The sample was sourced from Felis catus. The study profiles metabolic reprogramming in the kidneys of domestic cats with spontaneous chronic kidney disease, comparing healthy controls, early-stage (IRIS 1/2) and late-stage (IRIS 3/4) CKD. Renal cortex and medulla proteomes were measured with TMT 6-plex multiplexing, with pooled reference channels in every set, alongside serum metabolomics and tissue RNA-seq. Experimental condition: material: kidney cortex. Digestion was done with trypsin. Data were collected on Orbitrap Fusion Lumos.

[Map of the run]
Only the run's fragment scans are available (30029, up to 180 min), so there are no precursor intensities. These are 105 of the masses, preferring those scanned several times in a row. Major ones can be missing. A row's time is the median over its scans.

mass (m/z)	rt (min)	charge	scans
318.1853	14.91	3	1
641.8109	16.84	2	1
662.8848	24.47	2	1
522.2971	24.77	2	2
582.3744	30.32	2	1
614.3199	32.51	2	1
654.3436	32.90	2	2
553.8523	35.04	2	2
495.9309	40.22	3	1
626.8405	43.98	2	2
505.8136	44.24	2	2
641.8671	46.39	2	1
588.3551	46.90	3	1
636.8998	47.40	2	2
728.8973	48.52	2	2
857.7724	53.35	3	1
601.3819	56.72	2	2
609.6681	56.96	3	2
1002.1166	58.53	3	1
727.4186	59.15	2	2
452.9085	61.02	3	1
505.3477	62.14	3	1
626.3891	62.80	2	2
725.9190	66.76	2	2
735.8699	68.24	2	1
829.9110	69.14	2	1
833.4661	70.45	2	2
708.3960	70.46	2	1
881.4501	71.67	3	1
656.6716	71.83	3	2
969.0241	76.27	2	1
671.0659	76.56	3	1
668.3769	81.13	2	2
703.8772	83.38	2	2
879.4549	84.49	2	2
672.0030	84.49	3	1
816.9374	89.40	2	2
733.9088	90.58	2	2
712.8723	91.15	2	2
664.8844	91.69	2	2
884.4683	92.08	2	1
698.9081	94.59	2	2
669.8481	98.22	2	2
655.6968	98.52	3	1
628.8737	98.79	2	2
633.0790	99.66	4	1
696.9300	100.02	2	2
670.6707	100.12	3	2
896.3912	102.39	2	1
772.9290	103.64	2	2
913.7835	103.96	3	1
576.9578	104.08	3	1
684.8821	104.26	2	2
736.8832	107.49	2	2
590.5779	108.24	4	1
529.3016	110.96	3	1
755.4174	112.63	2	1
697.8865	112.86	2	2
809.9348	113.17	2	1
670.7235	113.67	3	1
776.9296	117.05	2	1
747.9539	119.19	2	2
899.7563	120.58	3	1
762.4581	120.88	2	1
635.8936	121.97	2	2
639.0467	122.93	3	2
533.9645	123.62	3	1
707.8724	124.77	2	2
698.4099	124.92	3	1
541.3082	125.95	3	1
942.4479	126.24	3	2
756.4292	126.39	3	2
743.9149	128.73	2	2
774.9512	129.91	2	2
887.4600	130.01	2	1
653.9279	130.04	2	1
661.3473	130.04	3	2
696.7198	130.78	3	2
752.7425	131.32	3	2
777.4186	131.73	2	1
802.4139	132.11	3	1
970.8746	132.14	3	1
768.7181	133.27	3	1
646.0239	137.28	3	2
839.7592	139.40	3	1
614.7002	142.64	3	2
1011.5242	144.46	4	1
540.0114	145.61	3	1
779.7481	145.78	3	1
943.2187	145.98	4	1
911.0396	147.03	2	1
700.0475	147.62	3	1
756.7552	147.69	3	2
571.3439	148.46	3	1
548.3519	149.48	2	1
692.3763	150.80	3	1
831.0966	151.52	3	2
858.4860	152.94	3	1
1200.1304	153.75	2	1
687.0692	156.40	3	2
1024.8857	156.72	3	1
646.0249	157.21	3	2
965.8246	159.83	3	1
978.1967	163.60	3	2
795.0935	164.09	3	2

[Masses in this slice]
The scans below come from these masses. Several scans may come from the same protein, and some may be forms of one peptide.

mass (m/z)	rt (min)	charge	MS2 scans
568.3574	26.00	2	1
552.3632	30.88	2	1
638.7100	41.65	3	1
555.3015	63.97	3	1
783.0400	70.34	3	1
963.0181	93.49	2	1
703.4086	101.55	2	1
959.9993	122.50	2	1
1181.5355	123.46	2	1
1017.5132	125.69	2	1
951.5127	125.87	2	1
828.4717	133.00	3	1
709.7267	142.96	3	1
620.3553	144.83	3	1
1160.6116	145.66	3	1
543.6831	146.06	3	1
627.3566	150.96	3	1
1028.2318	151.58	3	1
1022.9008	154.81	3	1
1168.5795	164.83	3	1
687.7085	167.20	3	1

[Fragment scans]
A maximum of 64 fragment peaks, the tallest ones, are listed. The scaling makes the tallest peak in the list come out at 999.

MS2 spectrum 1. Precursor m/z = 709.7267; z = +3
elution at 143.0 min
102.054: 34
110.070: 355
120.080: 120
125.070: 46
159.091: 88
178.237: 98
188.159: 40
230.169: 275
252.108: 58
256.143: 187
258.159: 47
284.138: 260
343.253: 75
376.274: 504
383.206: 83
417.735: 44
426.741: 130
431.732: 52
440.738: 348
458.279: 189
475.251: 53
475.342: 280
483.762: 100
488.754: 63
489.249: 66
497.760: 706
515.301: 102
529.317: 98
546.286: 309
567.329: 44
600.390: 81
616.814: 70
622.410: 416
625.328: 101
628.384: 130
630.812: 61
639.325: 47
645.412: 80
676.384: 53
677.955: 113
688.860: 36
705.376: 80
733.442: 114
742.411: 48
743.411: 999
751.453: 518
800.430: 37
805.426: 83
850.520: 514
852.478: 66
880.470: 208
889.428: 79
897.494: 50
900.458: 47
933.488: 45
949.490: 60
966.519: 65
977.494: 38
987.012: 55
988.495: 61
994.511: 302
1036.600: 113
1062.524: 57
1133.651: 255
Shortlist:
1. (tmt)-LDGIDHNPWVEFVK(tmt), very high, 99%
From: Aminotransferase class I/classII large domain-containing protein (KYAT1, A0ABI8AII4)
Peak labels: 102.05 [E immonium], 110.07 [H immonium], 120.08 [F immonium], 159.09 [W immonium], 230.17 [tag ion], 252.11 [int HN], 256.14 [int PW-CO], 284.14 [int PW], 343.25 [b1], 376.27 [y1], 383.21 [int PWV], 431.73 [b6-H2O++], 440.74 [b6++], 458.28 [b2], 475.25 [int VEFV], 475.34 [y2], 488.75 [b7-H2O++], 489.25 [b7-NH3++], 497.76 [b7++], 515.30 [b3], 546.29 [b8++], 567.33 [y7++], 600.39 [a4], 622.41 [y3], 628.38 [b4], 630.81 [b9-NH3++], 639.33 [b9++], 688.86 [b10++], 733.44 [y4-H2O], 743.41 [b5], 751.45 [y4], 850.52 [y5], 852.48 [a6], 880.47 [b6], 966.52 [a7], 977.49 [b7-NH3], 994.51 [b7], 1036.60 [y6], 1133.65 [y7]

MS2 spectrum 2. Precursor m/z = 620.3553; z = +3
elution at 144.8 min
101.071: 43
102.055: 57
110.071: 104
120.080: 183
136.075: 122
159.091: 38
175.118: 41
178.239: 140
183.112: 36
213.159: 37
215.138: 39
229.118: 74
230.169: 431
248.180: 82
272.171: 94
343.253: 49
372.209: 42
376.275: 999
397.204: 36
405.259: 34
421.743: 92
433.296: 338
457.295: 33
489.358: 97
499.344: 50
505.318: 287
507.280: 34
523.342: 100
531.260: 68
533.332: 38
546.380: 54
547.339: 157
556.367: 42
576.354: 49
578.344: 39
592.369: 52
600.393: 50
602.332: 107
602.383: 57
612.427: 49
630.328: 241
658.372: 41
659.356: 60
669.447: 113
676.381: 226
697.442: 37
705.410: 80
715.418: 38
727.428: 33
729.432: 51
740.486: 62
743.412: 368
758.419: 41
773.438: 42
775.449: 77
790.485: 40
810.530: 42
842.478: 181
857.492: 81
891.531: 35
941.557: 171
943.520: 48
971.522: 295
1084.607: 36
Shortlist:
1. (tmt)-GDEVIVELVENGK(tmt), very high, 99%
From: Myosin heavy chain 11 (MYH11, A0ABI7XPR3)
Peak labels: 102.06 [E immonium], 213.16 [int VI], 229.12 [int EV], 230.17 [tag ion], 376.28 [y1], 433.30 [y2], 531.26 [b3], 547.34 [y3], 602.33 [a4], 630.33 [b4], 658.37 [y4-H2O], 659.36 [y4-NH3], 676.38 [y4], 715.42 [a5], 743.41 [b5], 758.42 [y5-NH3], 775.45 [y5], 842.48 [b6], 971.52 [b7], 1084.61 [b8]

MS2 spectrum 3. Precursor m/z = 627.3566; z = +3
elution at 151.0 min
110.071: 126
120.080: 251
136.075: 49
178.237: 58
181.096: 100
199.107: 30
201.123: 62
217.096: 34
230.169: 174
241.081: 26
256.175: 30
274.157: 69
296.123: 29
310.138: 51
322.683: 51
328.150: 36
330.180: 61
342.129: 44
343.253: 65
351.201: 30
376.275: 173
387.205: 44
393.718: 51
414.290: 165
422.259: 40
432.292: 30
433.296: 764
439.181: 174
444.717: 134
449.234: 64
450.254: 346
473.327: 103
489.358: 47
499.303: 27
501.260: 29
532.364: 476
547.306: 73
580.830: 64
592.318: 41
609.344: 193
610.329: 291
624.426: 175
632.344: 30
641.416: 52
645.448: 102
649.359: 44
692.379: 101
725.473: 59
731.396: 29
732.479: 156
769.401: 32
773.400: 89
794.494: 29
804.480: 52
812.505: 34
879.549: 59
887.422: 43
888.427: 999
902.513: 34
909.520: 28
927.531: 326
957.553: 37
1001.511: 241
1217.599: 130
Shortlist:
1. (tmt)-GYPPEDIFSLVGK(tmt), very high, 99%
From: AFP-like domain-containing protein (NANS, A0ABI7WSV0)
Peak labels: 120.08 [F immonium], 136.08 [Y immonium], 201.12 [int SL], 230.17 [tag ion], 342.13 [int PED], 376.28 [y1], 422.26 [a2], 433.30 [y2], 439.18 [int PPED], 450.25 [b2], 532.36 [y3], 547.31 [b3], 645.45 [y4], 732.48 [y5], 773.40 [b5], 879.55 [y6], 888.43 [b6], 1001.51 [b7], 1217.60 [b9-H2O]

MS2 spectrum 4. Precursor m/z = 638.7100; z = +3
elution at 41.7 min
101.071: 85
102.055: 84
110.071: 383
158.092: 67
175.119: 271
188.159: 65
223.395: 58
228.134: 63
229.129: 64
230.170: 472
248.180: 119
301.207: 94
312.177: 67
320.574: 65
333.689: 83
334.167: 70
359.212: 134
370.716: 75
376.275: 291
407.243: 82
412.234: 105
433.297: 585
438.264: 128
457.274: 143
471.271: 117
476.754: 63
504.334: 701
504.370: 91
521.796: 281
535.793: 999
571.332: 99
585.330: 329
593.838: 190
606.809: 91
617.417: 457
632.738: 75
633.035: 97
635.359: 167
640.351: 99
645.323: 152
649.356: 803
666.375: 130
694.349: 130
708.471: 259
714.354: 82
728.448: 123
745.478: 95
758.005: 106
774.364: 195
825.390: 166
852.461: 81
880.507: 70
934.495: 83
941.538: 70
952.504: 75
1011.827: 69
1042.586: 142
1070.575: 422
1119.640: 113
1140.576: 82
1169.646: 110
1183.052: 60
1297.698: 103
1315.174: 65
Shortlist:
1. (tmt)-RLQGEGAEVQLAGK(tmt), very high, 99%
From: L-serine deaminase (SDSL, A0ABI7XTK5)
Peak labels: 101.07 [Q immonium], 102.06 [E immonium], 228.13 [int VQ], 230.17 [tag ion], 376.28 [y1], 407.24 [b5++], 433.30 [y2], 471.27 [b7++], 504.33 [y3], 535.79 [b8++], 585.33 [b9++], 617.42 [y4], 633.04 [precursor-NH3+++], 635.36 [y11-H2O++], 640.35 [b10-H2O++], 649.36 [b10++], 728.45 [y5-NH3], 745.48 [y5], 941.54 [b7], 1042.59 [a8], 1070.58 [b8], 1169.65 [b9], 1297.70 [b10]

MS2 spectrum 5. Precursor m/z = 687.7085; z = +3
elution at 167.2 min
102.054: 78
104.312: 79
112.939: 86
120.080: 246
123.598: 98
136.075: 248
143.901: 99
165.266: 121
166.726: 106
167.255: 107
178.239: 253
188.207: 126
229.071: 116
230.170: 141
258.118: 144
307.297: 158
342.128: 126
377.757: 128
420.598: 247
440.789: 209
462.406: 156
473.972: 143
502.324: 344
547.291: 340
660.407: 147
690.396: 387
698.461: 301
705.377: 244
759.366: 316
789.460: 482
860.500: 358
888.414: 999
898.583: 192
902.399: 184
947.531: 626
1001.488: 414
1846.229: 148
Shortlist:
1. (tmt)-DTTPDELLSAVMTAVLR, very high, 99%
From: Acetyl-CoA acyltransferase 1 (ACAA1, A0ABI7WP67)
Peak labels: 102.05 [E immonium], 230.17 [tag ion], 342.13 [int PDE], 547.29 [b3], 690.40 [y6], 759.37 [b5], 789.46 [y7], 860.50 [y8], 888.41 [b6], 947.53 [y9], 1001.49 [b7]

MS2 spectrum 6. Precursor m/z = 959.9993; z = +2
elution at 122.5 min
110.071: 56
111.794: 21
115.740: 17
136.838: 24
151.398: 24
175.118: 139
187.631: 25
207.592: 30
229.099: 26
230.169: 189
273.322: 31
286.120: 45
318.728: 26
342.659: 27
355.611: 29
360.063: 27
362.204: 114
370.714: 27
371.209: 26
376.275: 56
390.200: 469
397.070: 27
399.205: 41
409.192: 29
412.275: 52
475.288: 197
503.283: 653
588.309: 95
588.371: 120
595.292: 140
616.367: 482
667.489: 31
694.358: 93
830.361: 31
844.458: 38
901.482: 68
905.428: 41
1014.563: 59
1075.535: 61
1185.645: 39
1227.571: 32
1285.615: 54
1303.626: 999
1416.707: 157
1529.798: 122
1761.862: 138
Shortlist:
1. (tmt)-C(cam)LIPMGITSENVAER, very high, 99%
From: Acetyl-CoA acyltransferase 1 (ACAA1, A0ABI7WP67)
Peak labels: 175.12 [y1], 229.10 [int PM], 230.17 [tag ion], 286.12 [int PMG], 362.20 [a1], 390.20 [b1], 399.21 [int IPMG], 475.29 [a2], 503.28 [b2], 588.31 [y5], 588.37 [a3], 616.37 [b3], 844.46 [b5], 901.48 [b6], 905.43 [y8], 1014.56 [b7], 1075.54 [y10], 1285.62 [y12-H2O], 1303.63 [y12], 1416.71 [y13], 1529.80 [y14]

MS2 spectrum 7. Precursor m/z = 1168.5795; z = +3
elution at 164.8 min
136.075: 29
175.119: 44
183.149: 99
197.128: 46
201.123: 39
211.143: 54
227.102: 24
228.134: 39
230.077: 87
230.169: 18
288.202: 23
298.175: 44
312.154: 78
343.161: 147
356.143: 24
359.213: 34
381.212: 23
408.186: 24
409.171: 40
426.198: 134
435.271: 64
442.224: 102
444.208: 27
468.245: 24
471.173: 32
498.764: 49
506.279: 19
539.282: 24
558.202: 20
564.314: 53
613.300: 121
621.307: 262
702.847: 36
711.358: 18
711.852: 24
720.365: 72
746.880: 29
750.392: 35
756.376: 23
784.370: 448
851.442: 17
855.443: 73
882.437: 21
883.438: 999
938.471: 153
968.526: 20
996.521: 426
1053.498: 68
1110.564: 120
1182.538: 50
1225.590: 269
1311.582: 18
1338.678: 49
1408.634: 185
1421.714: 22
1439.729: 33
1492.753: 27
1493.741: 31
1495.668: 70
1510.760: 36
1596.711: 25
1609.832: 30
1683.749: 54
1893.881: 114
Shortlist: none found
Seems to contain ions of: (tmt)-EFDYVINDLTAVPISTSPEEDSTWEFLR (3+), giving 175.12 [y1], 288.20 [y2], 435.27 [y3], 506.28 [b2], 564.31 [y4], 621.31 [b3], 750.39 [y5], 784.37 [b4], 851.44 [y6], 883.44 [b5], 938.47 [y7], 996.52 [b6], 1053.50 [y8], 1110.56 [b7], 1182.54 [y9], 1225.59 [b8], 1311.58 [y10], 1338.68 [b9], 1408.63 [y11], 1439.73 [b10], 1495.67 [y12], 1510.76 [b11], 1596.71 [y13], 1609.83 [b12], 1683.75 [y14], 1893.88 [y16]

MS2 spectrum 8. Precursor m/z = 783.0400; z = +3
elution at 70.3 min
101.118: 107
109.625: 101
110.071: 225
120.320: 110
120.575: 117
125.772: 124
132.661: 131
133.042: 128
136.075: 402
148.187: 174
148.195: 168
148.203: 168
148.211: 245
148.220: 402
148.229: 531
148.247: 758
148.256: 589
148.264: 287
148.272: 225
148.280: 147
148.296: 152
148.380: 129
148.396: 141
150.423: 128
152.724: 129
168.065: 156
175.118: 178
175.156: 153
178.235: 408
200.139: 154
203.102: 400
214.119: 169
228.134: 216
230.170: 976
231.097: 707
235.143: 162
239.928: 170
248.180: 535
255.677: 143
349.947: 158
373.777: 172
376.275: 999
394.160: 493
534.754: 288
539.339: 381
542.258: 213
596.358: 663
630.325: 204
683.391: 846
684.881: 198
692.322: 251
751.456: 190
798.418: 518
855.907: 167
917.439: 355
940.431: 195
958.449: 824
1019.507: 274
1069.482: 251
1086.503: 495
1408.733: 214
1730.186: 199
Shortlist:
1. TEYVQAENVNIQC(cam)DSGYK(tmt), very high, 99%
From: Sushi domain-containing protein (A0ABI7W889)
Peak labels: 133.04 [C(cam) immonium], 136.08 [Y immonium], 200.14 [int VQ-CO], 203.10 [a2], 214.12 [int NV], 228.13 [int VQ], 230.17 [tag ion], 231.10 [b2], 376.28 [y1], 394.16 [b3], 534.75 [y7-H2O++], 539.34 [y2], 596.36 [y3], 683.39 [y4], 692.32 [b6], 798.42 [y5], 940.43 [y6-H2O], 958.45 [y6], 1069.48 [y7-NH3], 1086.50 [y7]

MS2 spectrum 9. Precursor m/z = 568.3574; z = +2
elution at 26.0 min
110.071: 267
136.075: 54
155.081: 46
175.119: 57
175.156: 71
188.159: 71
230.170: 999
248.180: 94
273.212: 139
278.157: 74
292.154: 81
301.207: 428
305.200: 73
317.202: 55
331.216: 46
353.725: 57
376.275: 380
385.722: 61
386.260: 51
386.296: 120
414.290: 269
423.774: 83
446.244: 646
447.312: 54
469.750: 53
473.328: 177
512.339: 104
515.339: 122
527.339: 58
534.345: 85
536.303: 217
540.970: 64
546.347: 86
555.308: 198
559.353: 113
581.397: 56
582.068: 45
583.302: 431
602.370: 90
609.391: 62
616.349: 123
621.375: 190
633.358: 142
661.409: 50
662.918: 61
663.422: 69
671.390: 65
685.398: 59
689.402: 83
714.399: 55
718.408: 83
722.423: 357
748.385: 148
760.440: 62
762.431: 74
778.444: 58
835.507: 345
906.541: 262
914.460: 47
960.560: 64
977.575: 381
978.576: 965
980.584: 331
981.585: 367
Shortlist:
1. (tmt)-AITSSAK(tmt), very high, 99%
From: peptidylprolyl isomerase (FKBP8, A0ABI8AP23)
Peak labels: 230.17 [tag ion], 273.21 [a1], 301.21 [b1], 376.28 [y1], 386.30 [a2], 414.29 [b2], 447.31 [y2], 515.34 [b3], 534.35 [y3], 559.35 [precursor-H2O++], 602.37 [b4], 621.38 [y4], 661.41 [a5], 671.39 [b5-H2O], 689.40 [b5], 722.42 [y5], 760.44 [b6], 835.51 [y6]

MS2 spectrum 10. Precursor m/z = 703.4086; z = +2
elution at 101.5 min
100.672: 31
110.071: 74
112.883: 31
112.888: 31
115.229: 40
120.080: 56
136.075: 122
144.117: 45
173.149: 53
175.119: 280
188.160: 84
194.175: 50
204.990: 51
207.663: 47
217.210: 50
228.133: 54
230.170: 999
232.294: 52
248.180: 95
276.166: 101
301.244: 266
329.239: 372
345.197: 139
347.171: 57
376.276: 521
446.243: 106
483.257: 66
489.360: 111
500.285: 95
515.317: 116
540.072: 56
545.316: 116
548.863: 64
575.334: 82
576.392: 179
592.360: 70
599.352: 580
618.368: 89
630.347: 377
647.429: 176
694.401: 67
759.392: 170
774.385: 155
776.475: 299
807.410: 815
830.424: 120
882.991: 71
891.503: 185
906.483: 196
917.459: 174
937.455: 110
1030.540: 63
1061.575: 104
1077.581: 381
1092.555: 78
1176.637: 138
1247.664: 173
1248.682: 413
Shortlist:
1. (tmt)-VWDEASLK(tmt), very high, 99%
From: L-serine deaminase (SDSL, A0ABI7XTK5)
Peak labels: 230.17 [tag ion], 301.24 [a1], 329.24 [b1], 376.28 [y1], 489.36 [y2], 515.32 [b2], 576.39 [y3], 630.35 [b3], 647.43 [y4], 694.40 [precursor-H2O++], 759.39 [b4], 776.48 [y5], 830.42 [b5], 891.50 [y6], 917.46 [b6], 1030.54 [b7], 1077.58 [y7]
Probable co-eluting peptide: (tmt)-DTVFDVPVER (2+), giving 175.12 [y1], 446.24 [b2], 500.29 [y4], 545.32 [b3], 599.35 [y5], 807.41 [b5], 906.48 [b6]

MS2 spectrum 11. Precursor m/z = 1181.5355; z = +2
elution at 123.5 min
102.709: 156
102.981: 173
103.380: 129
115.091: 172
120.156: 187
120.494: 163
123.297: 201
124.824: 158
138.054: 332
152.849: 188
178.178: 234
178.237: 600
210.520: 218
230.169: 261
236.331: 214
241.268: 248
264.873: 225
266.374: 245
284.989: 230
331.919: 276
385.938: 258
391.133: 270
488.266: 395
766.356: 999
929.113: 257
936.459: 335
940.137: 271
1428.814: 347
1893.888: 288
Shortlist:
1. (tmt)-NGSYDIGMAC(cam)GVESMSLADR, low, 60%
From: Acetyl-CoA acyltransferase 1 (ACAA1, A0ABI7WP67), if the peptide is right
Peak labels: 230.17 [tag ion], 488.27 [b3], 766.36 [b5], 936.46 [b7]

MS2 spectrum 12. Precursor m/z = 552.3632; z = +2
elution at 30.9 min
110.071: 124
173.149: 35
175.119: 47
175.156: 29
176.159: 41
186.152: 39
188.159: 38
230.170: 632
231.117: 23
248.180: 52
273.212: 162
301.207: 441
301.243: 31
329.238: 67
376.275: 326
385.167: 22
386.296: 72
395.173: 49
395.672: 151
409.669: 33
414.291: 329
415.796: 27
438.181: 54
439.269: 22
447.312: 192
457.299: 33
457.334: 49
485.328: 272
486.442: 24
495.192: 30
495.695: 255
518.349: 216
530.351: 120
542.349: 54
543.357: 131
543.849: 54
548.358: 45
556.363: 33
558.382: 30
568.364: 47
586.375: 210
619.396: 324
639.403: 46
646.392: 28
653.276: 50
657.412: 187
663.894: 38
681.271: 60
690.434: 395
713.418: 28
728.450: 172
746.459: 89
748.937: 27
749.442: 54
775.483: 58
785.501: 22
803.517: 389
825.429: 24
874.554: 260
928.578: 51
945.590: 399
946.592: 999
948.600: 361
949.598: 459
Shortlist:
1. (tmt)-ALATAAK(tmt), very high, 99%
From: Myosin heavy chain 11 (MYH11, A0ABI7XPR3)
Peak labels: 230.17 [tag ion], 273.21 [a1], 301.21 [b1], 376.28 [y1], 386.30 [a2], 414.29 [b2], 447.31 [y2], 457.33 [a3], 485.33 [b3], 518.35 [y3], 543.36 [precursor-H2O++], 543.85 [precursor-NH3++], 558.38 [a4], 568.36 [b4-H2O], 586.38 [b4], 619.40 [y4], 639.40 [b5-H2O], 657.41 [b5], 690.43 [y5], 728.45 [b6], 785.50 [y6-H2O], 803.52 [y6]

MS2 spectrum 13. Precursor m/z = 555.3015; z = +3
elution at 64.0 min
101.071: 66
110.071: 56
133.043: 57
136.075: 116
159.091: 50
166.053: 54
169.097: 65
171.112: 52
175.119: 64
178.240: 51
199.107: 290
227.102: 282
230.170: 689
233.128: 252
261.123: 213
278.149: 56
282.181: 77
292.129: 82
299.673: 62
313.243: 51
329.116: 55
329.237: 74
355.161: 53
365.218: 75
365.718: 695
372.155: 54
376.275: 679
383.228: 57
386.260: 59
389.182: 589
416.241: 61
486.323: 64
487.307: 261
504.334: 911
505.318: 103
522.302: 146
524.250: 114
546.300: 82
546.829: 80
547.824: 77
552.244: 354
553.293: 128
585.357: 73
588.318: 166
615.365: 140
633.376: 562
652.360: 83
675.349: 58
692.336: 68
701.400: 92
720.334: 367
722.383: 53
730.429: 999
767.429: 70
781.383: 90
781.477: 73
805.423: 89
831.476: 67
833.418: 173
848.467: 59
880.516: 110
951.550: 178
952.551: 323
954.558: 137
Shortlist:
1. PYQYPALTPEQK(tmt), very high, 99%
From: Fructose-bisphosphate aldolase (ALDOA, A0ABI7ZTN8)
Peak labels: 101.07 [Q immonium], 136.08 [Y immonium], 169.10 [int PA], 171.11 [int TP-CO], 199.11 [int TP], 227.10 [int PE], 230.17 [tag ion], 233.13 [a2], 261.12 [b2], 282.18 [int PAL], 292.13 [int YQ], 355.16 [int PEQ], 365.72 [y4++], 372.16 [b3-NH3], 376.28 [y1], 383.23 [int PALT], 389.18 [b3], 416.24 [y5++], 486.32 [y2-H2O], 487.31 [y2-NH3], 504.33 [y2], 524.25 [a4], 547.82 [y8-H2O++], 552.24 [b4], 615.37 [y3-H2O], 633.38 [y3], 692.34 [a6], 720.33 [b6], 730.43 [y4], 805.42 [a7], 831.48 [y5], 833.42 [b7]

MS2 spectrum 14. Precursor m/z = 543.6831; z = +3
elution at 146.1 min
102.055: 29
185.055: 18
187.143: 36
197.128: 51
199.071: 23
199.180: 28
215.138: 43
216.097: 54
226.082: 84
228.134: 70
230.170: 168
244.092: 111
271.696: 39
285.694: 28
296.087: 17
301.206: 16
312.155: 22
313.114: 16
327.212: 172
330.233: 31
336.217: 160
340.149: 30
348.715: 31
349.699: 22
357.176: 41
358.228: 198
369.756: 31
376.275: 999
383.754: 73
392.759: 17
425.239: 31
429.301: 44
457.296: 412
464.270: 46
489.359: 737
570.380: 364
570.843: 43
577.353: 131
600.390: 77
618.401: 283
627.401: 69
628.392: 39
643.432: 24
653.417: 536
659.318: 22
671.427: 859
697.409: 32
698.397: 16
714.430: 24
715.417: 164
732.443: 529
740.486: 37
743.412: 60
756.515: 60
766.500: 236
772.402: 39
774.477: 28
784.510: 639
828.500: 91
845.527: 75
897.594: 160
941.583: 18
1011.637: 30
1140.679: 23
Shortlist:
1. (tmt)-QVITLLNELK(tmt), very high, 99%
From: Acetyl-CoA acyltransferase 1 (ACAA1, A0ABI7WP67)
Peak labels: 102.06 [E immonium], 187.14 [int IT-CO], 197.13 [int IT-H2O], 215.14 [int IT], 216.10 [int NE-CO], 226.08 [int NE-H2O], 228.13 [int LN], 230.17 [tag ion], 244.09 [int NE], 330.23 [a1], 357.18 [int LNE], 358.23 [b1], 376.28 [y1], 429.30 [a2], 457.30 [b2], 489.36 [y2], 570.38 [b3], 600.39 [y3-H2O], 618.40 [y3], 627.40 [y9-H2O++], 643.43 [a4], 653.42 [b4-H2O], 671.43 [b4], 714.43 [y4-H2O], 715.42 [y4-NH3], 732.44 [y4], 756.52 [a5], 766.50 [b5-H2O], 784.51 [b5], 828.50 [y5-NH3], 845.53 [y5], 897.59 [b6], 941.58 [y6-NH3], 1011.64 [b7], 1140.68 [b8]

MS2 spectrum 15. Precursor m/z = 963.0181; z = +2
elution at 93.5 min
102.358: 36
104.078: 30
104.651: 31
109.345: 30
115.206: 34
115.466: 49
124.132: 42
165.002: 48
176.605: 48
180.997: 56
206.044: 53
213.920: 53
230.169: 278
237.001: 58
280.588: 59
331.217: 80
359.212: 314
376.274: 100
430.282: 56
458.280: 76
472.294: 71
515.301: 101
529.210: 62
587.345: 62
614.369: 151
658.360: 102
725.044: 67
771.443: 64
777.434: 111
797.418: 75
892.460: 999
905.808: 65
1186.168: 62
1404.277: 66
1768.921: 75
Shortlist:
1. (tmt)-EIEGLTQQYEEK(tmt), very high, 99%
From: Myosin heavy chain 11 (MYH11, A0ABI7XPR3)
Peak labels: 230.17 [tag ion], 331.22 [a1], 359.21 [b1], 376.27 [y1], 472.29 [b2], 658.36 [b4], 771.44 [b5], 797.42 [y4]

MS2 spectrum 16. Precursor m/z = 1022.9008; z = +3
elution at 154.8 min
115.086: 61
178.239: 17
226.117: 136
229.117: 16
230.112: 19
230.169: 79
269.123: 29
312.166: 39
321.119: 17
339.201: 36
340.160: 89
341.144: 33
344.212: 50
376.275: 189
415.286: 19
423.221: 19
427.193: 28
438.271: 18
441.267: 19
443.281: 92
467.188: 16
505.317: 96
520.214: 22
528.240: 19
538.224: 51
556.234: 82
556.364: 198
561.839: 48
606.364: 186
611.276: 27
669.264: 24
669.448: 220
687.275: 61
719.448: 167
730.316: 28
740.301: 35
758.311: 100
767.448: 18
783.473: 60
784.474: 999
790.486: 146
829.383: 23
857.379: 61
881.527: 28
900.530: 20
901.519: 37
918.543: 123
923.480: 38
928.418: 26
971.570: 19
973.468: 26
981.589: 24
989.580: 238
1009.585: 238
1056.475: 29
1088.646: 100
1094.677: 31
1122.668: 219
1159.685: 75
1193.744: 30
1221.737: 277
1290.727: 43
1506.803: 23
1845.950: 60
Shortlist:
1. (tmt)-NVLLDPQLVPGGGASEMAVAQALTEK(tmt), very high, 99%
From: T-complex protein 1 subunit gamma (CCT3, A0ABI7XF76)
Peak labels: 226.12 [int PQ], 229.12 [int LD], 230.17 [tag ion], 269.12 [int PGGG], 339.20 [int PQL], 340.16 [int PGGGA], 341.14 [int DPQ], 344.21 [b1], 376.28 [y1], 415.29 [a2], 427.19 [int PGGGAS], 438.27 [int PQLV], 441.27 [int VLLD], 443.28 [b2], 505.32 [y2], 556.36 [b3], 606.36 [y3], 669.45 [b4], 719.45 [y4], 767.45 [b5-NH3], 784.47 [b5], 790.49 [y5], 881.53 [b6], 900.53 [y6-H2O], 901.52 [y6-NH3], 918.54 [y6], 923.48 [y17++], 971.57 [y7-H2O], 981.59 [a7], 989.58 [y7], 1009.59 [b7], 1088.65 [y8], 1094.68 [a8], 1122.67 [b8], 1159.69 [y9], 1193.74 [a9], 1221.74 [b9], 1290.73 [y10], 1506.80 [y12], 1845.95 [y17]

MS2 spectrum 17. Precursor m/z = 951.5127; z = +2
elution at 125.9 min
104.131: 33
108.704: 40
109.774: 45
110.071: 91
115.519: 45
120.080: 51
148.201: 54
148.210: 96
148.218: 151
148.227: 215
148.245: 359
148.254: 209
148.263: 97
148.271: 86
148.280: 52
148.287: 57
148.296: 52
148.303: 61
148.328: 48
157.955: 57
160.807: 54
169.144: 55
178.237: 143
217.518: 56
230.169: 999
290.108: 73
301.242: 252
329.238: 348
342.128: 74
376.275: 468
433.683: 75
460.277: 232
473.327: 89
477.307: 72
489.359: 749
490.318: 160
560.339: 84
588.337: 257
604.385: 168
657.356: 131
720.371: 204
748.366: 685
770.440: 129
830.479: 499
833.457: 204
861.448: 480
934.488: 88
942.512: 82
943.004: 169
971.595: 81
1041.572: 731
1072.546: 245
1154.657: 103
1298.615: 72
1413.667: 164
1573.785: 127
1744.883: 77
Shortlist:
1. (tmt)-VMQC(cam)LPNPEDLK(tmt), very high, 99%
From: Sushi domain-containing protein (A0ABI7W889)
Peak labels: 230.17 [tag ion], 301.24 [a1], 329.24 [b1], 342.13 [int PED], 376.28 [y1], 460.28 [b2], 489.36 [y2], 560.34 [a3], 588.34 [b3], 604.39 [y3], 720.37 [a4], 748.37 [b4], 830.48 [y5], 833.46 [a5], 861.45 [b5], 942.51 [precursor-H2O++], 943.00 [precursor-NH3++], 1041.57 [y7], 1072.55 [b7], 1154.66 [y8], 1413.67 [b10], 1573.79 [y11]

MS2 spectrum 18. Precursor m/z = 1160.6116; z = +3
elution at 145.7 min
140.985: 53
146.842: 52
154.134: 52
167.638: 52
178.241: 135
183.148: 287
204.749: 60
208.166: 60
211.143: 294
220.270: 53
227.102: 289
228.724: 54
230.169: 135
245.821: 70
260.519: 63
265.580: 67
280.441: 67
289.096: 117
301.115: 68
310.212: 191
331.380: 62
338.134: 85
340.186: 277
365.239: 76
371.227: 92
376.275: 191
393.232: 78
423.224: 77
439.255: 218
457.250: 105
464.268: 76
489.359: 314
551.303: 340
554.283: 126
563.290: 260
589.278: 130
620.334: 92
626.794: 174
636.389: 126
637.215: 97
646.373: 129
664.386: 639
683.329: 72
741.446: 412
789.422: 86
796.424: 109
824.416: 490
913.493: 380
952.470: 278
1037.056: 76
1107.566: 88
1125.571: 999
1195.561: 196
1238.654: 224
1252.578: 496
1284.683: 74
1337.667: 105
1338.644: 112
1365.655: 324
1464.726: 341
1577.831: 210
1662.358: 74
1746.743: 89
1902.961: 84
Shortlist:
1. (tmt)-YASIC(cam)QQN(deam)GIVPIVEPEILPDGDHDLK(tmt), high, 95%
From: Fructose-bisphosphate aldolase (ALDOA, A0ABI7ZTN8)
Peak labels: 183.15 [int PI-CO], 211.14 [int PI], 227.10 [int EP], 230.17 [tag ion], 289.10 [int C(cam)Q], 301.12 [int QN(deam)G], 310.21 [int IVP], 340.19 [int PEI], 365.24 [a1], 371.23 [y4++], 376.28 [y1], 393.23 [b1], 439.26 [int PIVE], 457.25 [y6++], 464.27 [b2], 489.36 [y2], 551.30 [b3], 554.28 [y8-H2O++], 563.29 [y8++], 636.39 [a4], 646.37 [b4-H2O], 664.39 [b4], 741.45 [y4], 789.42 [y12++], 796.42 [a5], 824.42 [b5], 913.49 [y6], 952.47 [b6], 1107.57 [y8-H2O], 1125.57 [y8], 1195.56 [b8], 1238.65 [y9], 1252.58 [b9], 1337.67 [a10], 1365.66 [b10], 1464.73 [b11], 1577.83 [y12], 1902.96 [b15]

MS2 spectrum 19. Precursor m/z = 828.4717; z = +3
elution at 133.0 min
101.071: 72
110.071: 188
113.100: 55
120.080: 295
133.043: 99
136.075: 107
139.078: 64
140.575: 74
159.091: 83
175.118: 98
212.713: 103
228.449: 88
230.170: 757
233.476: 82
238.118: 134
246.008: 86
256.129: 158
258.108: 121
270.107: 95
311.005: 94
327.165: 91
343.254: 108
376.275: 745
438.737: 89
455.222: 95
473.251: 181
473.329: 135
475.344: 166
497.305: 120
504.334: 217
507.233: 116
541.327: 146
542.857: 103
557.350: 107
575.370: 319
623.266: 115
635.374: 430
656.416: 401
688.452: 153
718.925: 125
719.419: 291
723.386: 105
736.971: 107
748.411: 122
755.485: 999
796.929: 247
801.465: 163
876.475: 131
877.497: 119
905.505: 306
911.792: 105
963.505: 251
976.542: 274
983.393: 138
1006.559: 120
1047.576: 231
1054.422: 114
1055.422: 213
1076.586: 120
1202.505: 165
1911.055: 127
Shortlist:
1. (tmt)-VEVVVPTGAAGNLAAGC(cam)LAQK(tmt), very high, 99%
From: Threonine synthase-like 2 (THNSL2, A0ABI7W0C8)
Peak labels: 101.07 [Q immonium], 133.04 [C(cam) immonium], 230.17 [tag ion], 238.12 [int PTG-H2O], 256.13 [int PTG], 327.17 [int PTGA], 376.28 [y1], 455.22 [int PTGAAG], 504.33 [y2], 557.35 [b3], 575.37 [y3], 656.42 [b4], 688.45 [y4], 755.49 [b5], 905.51 [y6], 976.54 [y7], 1047.58 [y8]

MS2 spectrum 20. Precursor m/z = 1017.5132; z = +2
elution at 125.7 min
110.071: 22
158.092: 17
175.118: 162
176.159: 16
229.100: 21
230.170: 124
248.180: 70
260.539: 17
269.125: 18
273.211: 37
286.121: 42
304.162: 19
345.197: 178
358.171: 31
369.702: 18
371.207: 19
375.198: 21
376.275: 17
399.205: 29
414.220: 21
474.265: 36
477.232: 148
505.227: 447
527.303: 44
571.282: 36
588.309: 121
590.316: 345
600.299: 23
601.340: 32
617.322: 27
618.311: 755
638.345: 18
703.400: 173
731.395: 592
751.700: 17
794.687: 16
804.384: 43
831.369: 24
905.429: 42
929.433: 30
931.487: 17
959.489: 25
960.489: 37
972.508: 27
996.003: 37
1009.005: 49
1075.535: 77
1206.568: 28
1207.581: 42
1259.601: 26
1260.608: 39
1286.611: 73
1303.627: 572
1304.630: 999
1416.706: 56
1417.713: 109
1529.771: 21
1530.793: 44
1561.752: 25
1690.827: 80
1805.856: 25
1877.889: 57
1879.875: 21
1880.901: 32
Relative to scan 6, this peptide measures about 115.03 Da heavier. Recurring here: that scan's y1, y5, y8, y10, y12 and y13. Shifted by that mass: scan 6's b1 to 505.23 (b2 here), b2 to 618.31 (b3 here), b3 to 731.40 (b4 here), b5 to 959.49 (b6 here).
Shortlist:
1. (tmt)-DC(cam)LIPMGITSENVAER, very high, 99%
From: Acetyl-CoA acyltransferase 1 (ACAA1, A0ABI7WP67)
Peak labels: 158.09 [y1-NH3], 175.12 [y1], 229.10 [int PM], 230.17 [tag ion], 286.12 [int PMG], 304.16 [y2], 345.20 [b1], 358.17 [y3-NH3], 375.20 [y3], 399.21 [int IPMG], 474.27 [y4], 477.23 [a2], 505.23 [b2], 571.28 [y5-NH3], 588.31 [y5], 590.32 [a3], 600.30 [b3-H2O], 618.31 [b3], 703.40 [a4], 731.40 [b4], 804.38 [y7], 905.43 [y8], 931.49 [a6], 959.49 [b6], 1009.01 [precursor-NH3++], 1075.54 [y10], 1206.57 [y11], 1286.61 [y12-NH3], 1303.63 [y12], 1416.71 [y13]

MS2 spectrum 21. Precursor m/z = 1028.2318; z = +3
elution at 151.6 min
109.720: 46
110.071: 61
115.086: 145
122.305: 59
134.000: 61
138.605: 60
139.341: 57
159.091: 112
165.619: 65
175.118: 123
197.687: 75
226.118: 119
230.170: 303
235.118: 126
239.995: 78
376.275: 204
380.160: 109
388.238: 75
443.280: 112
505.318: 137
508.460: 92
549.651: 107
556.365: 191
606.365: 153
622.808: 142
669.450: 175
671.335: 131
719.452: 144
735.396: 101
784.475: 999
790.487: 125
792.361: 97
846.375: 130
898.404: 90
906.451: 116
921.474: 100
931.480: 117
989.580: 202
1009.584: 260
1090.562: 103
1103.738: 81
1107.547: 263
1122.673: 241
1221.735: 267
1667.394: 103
Relative to scan 16, the neutral mass is about 15.99 Da heavier. Recurring here: scan 16's b8, b9, y1, y2, y3, y4, y5 and y7. Moved by the same mass, divided by the ion's charge: that scan's y17++ to 931.48.
Shortlist:
1. (tmt)-NVLLDPQLVPGGGASEM(ox)AVAQALTEK(tmt), very high, 99%
From: T-complex protein 1 subunit gamma (CCT3, A0ABI7XF76)
Peak labels: 226.12 [int PQ], 230.17 [tag ion], 376.28 [y1], 443.28 [b2], 505.32 [y2], 556.37 [b3], 606.37 [y3], 669.45 [b4], 719.45 [y4], 784.48 [b5], 790.49 [y5], 931.48 [y17++], 989.58 [y7], 1009.58 [b7], 1122.67 [b8], 1221.74 [b9]

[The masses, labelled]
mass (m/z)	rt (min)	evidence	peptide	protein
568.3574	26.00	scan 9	(tmt)-AITSSAK(tmt)	FKBP8
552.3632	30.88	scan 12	(tmt)-ALATAAK(tmt)	MYH11
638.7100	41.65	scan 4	(tmt)-RLQGEGAEVQLAGK(tmt)	SDSL
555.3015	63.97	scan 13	PYQYPALTPEQK(tmt)	ALDOA
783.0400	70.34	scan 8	TEYVQAENVNIQC(cam)DSGYK(tmt)	Sushi domain-containing protein (A0ABI7W889)
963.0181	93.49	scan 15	(tmt)-EIEGLTQQYEEK(tmt)	MYH11
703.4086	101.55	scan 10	(tmt)-VWDEASLK(tmt)	SDSL
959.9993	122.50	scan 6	(tmt)-C(cam)LIPMGITSENVAER	ACAA1
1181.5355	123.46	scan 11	(tmt)-NGSYDIGMAC(cam)GVESMSLADR (uncertain)	ACAA1, if the peptide is right
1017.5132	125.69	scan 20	(tmt)-DC(cam)LIPMGITSENVAER	ACAA1
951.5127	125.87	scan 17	(tmt)-VMQC(cam)LPNPEDLK(tmt)	Sushi domain-containing protein (A0ABI7W889)
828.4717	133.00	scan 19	(tmt)-VEVVVPTGAAGNLAAGC(cam)LAQK(tmt)	THNSL2
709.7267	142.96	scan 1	(tmt)-LDGIDHNPWVEFVK(tmt)	KYAT1
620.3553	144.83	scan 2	(tmt)-GDEVIVELVENGK(tmt)	MYH11
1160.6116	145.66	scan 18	(tmt)-YASIC(cam)QQN(deam)GIVPIVEPEILPDGDHDLK(tmt)	ALDOA
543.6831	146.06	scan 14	(tmt)-QVITLLNELK(tmt)	ACAA1
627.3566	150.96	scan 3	(tmt)-GYPPEDIFSLVGK(tmt)	NANS
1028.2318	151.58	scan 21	(tmt)-NVLLDPQLVPGGGASEM(ox)AVAQALTEK(tmt)	CCT3
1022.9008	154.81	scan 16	(tmt)-NVLLDPQLVPGGGASEMAVAQALTEK(tmt)	CCT3
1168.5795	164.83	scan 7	unassigned	-
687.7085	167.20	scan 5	(tmt)-DTTPDELLSAVMTAVLR	ACAA1

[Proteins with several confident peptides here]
- Scans 2, 12 and 15: 3 peptides of Myosin heavy chain 11 (MYH11, A0ABI7XPR3). These scans cover residues 55-67, 1400-1411 and 1613-1619 of its 1972 residues.
- Scans 4 and 10: 2 peptides of L-serine deaminase (SDSL, A0ABI7XTK5). These scans cover residues 118-139 of its 342 residues.
- Scans 5, 6, 14 and 20: 4 peptides of Acetyl-CoA acyltransferase 1 (ACAA1, A0ABI7WP67). These scans cover residues 60-76, 178-193 and 388-397 of its 426 residues. Scan 11 may belong here too.
- Scans 8 and 17: 2 peptides of Sushi domain-containing protein (A0ABI7W889). These scans cover residues 104-121 and 160-171 of its 202 residues.
- Scans 13 and 18: 2 peptides of Fructose-bisphosphate aldolase (ALDOA, A0ABI7ZTN8). These scans cover residues 81-92 and 253-279 of its 443 residues.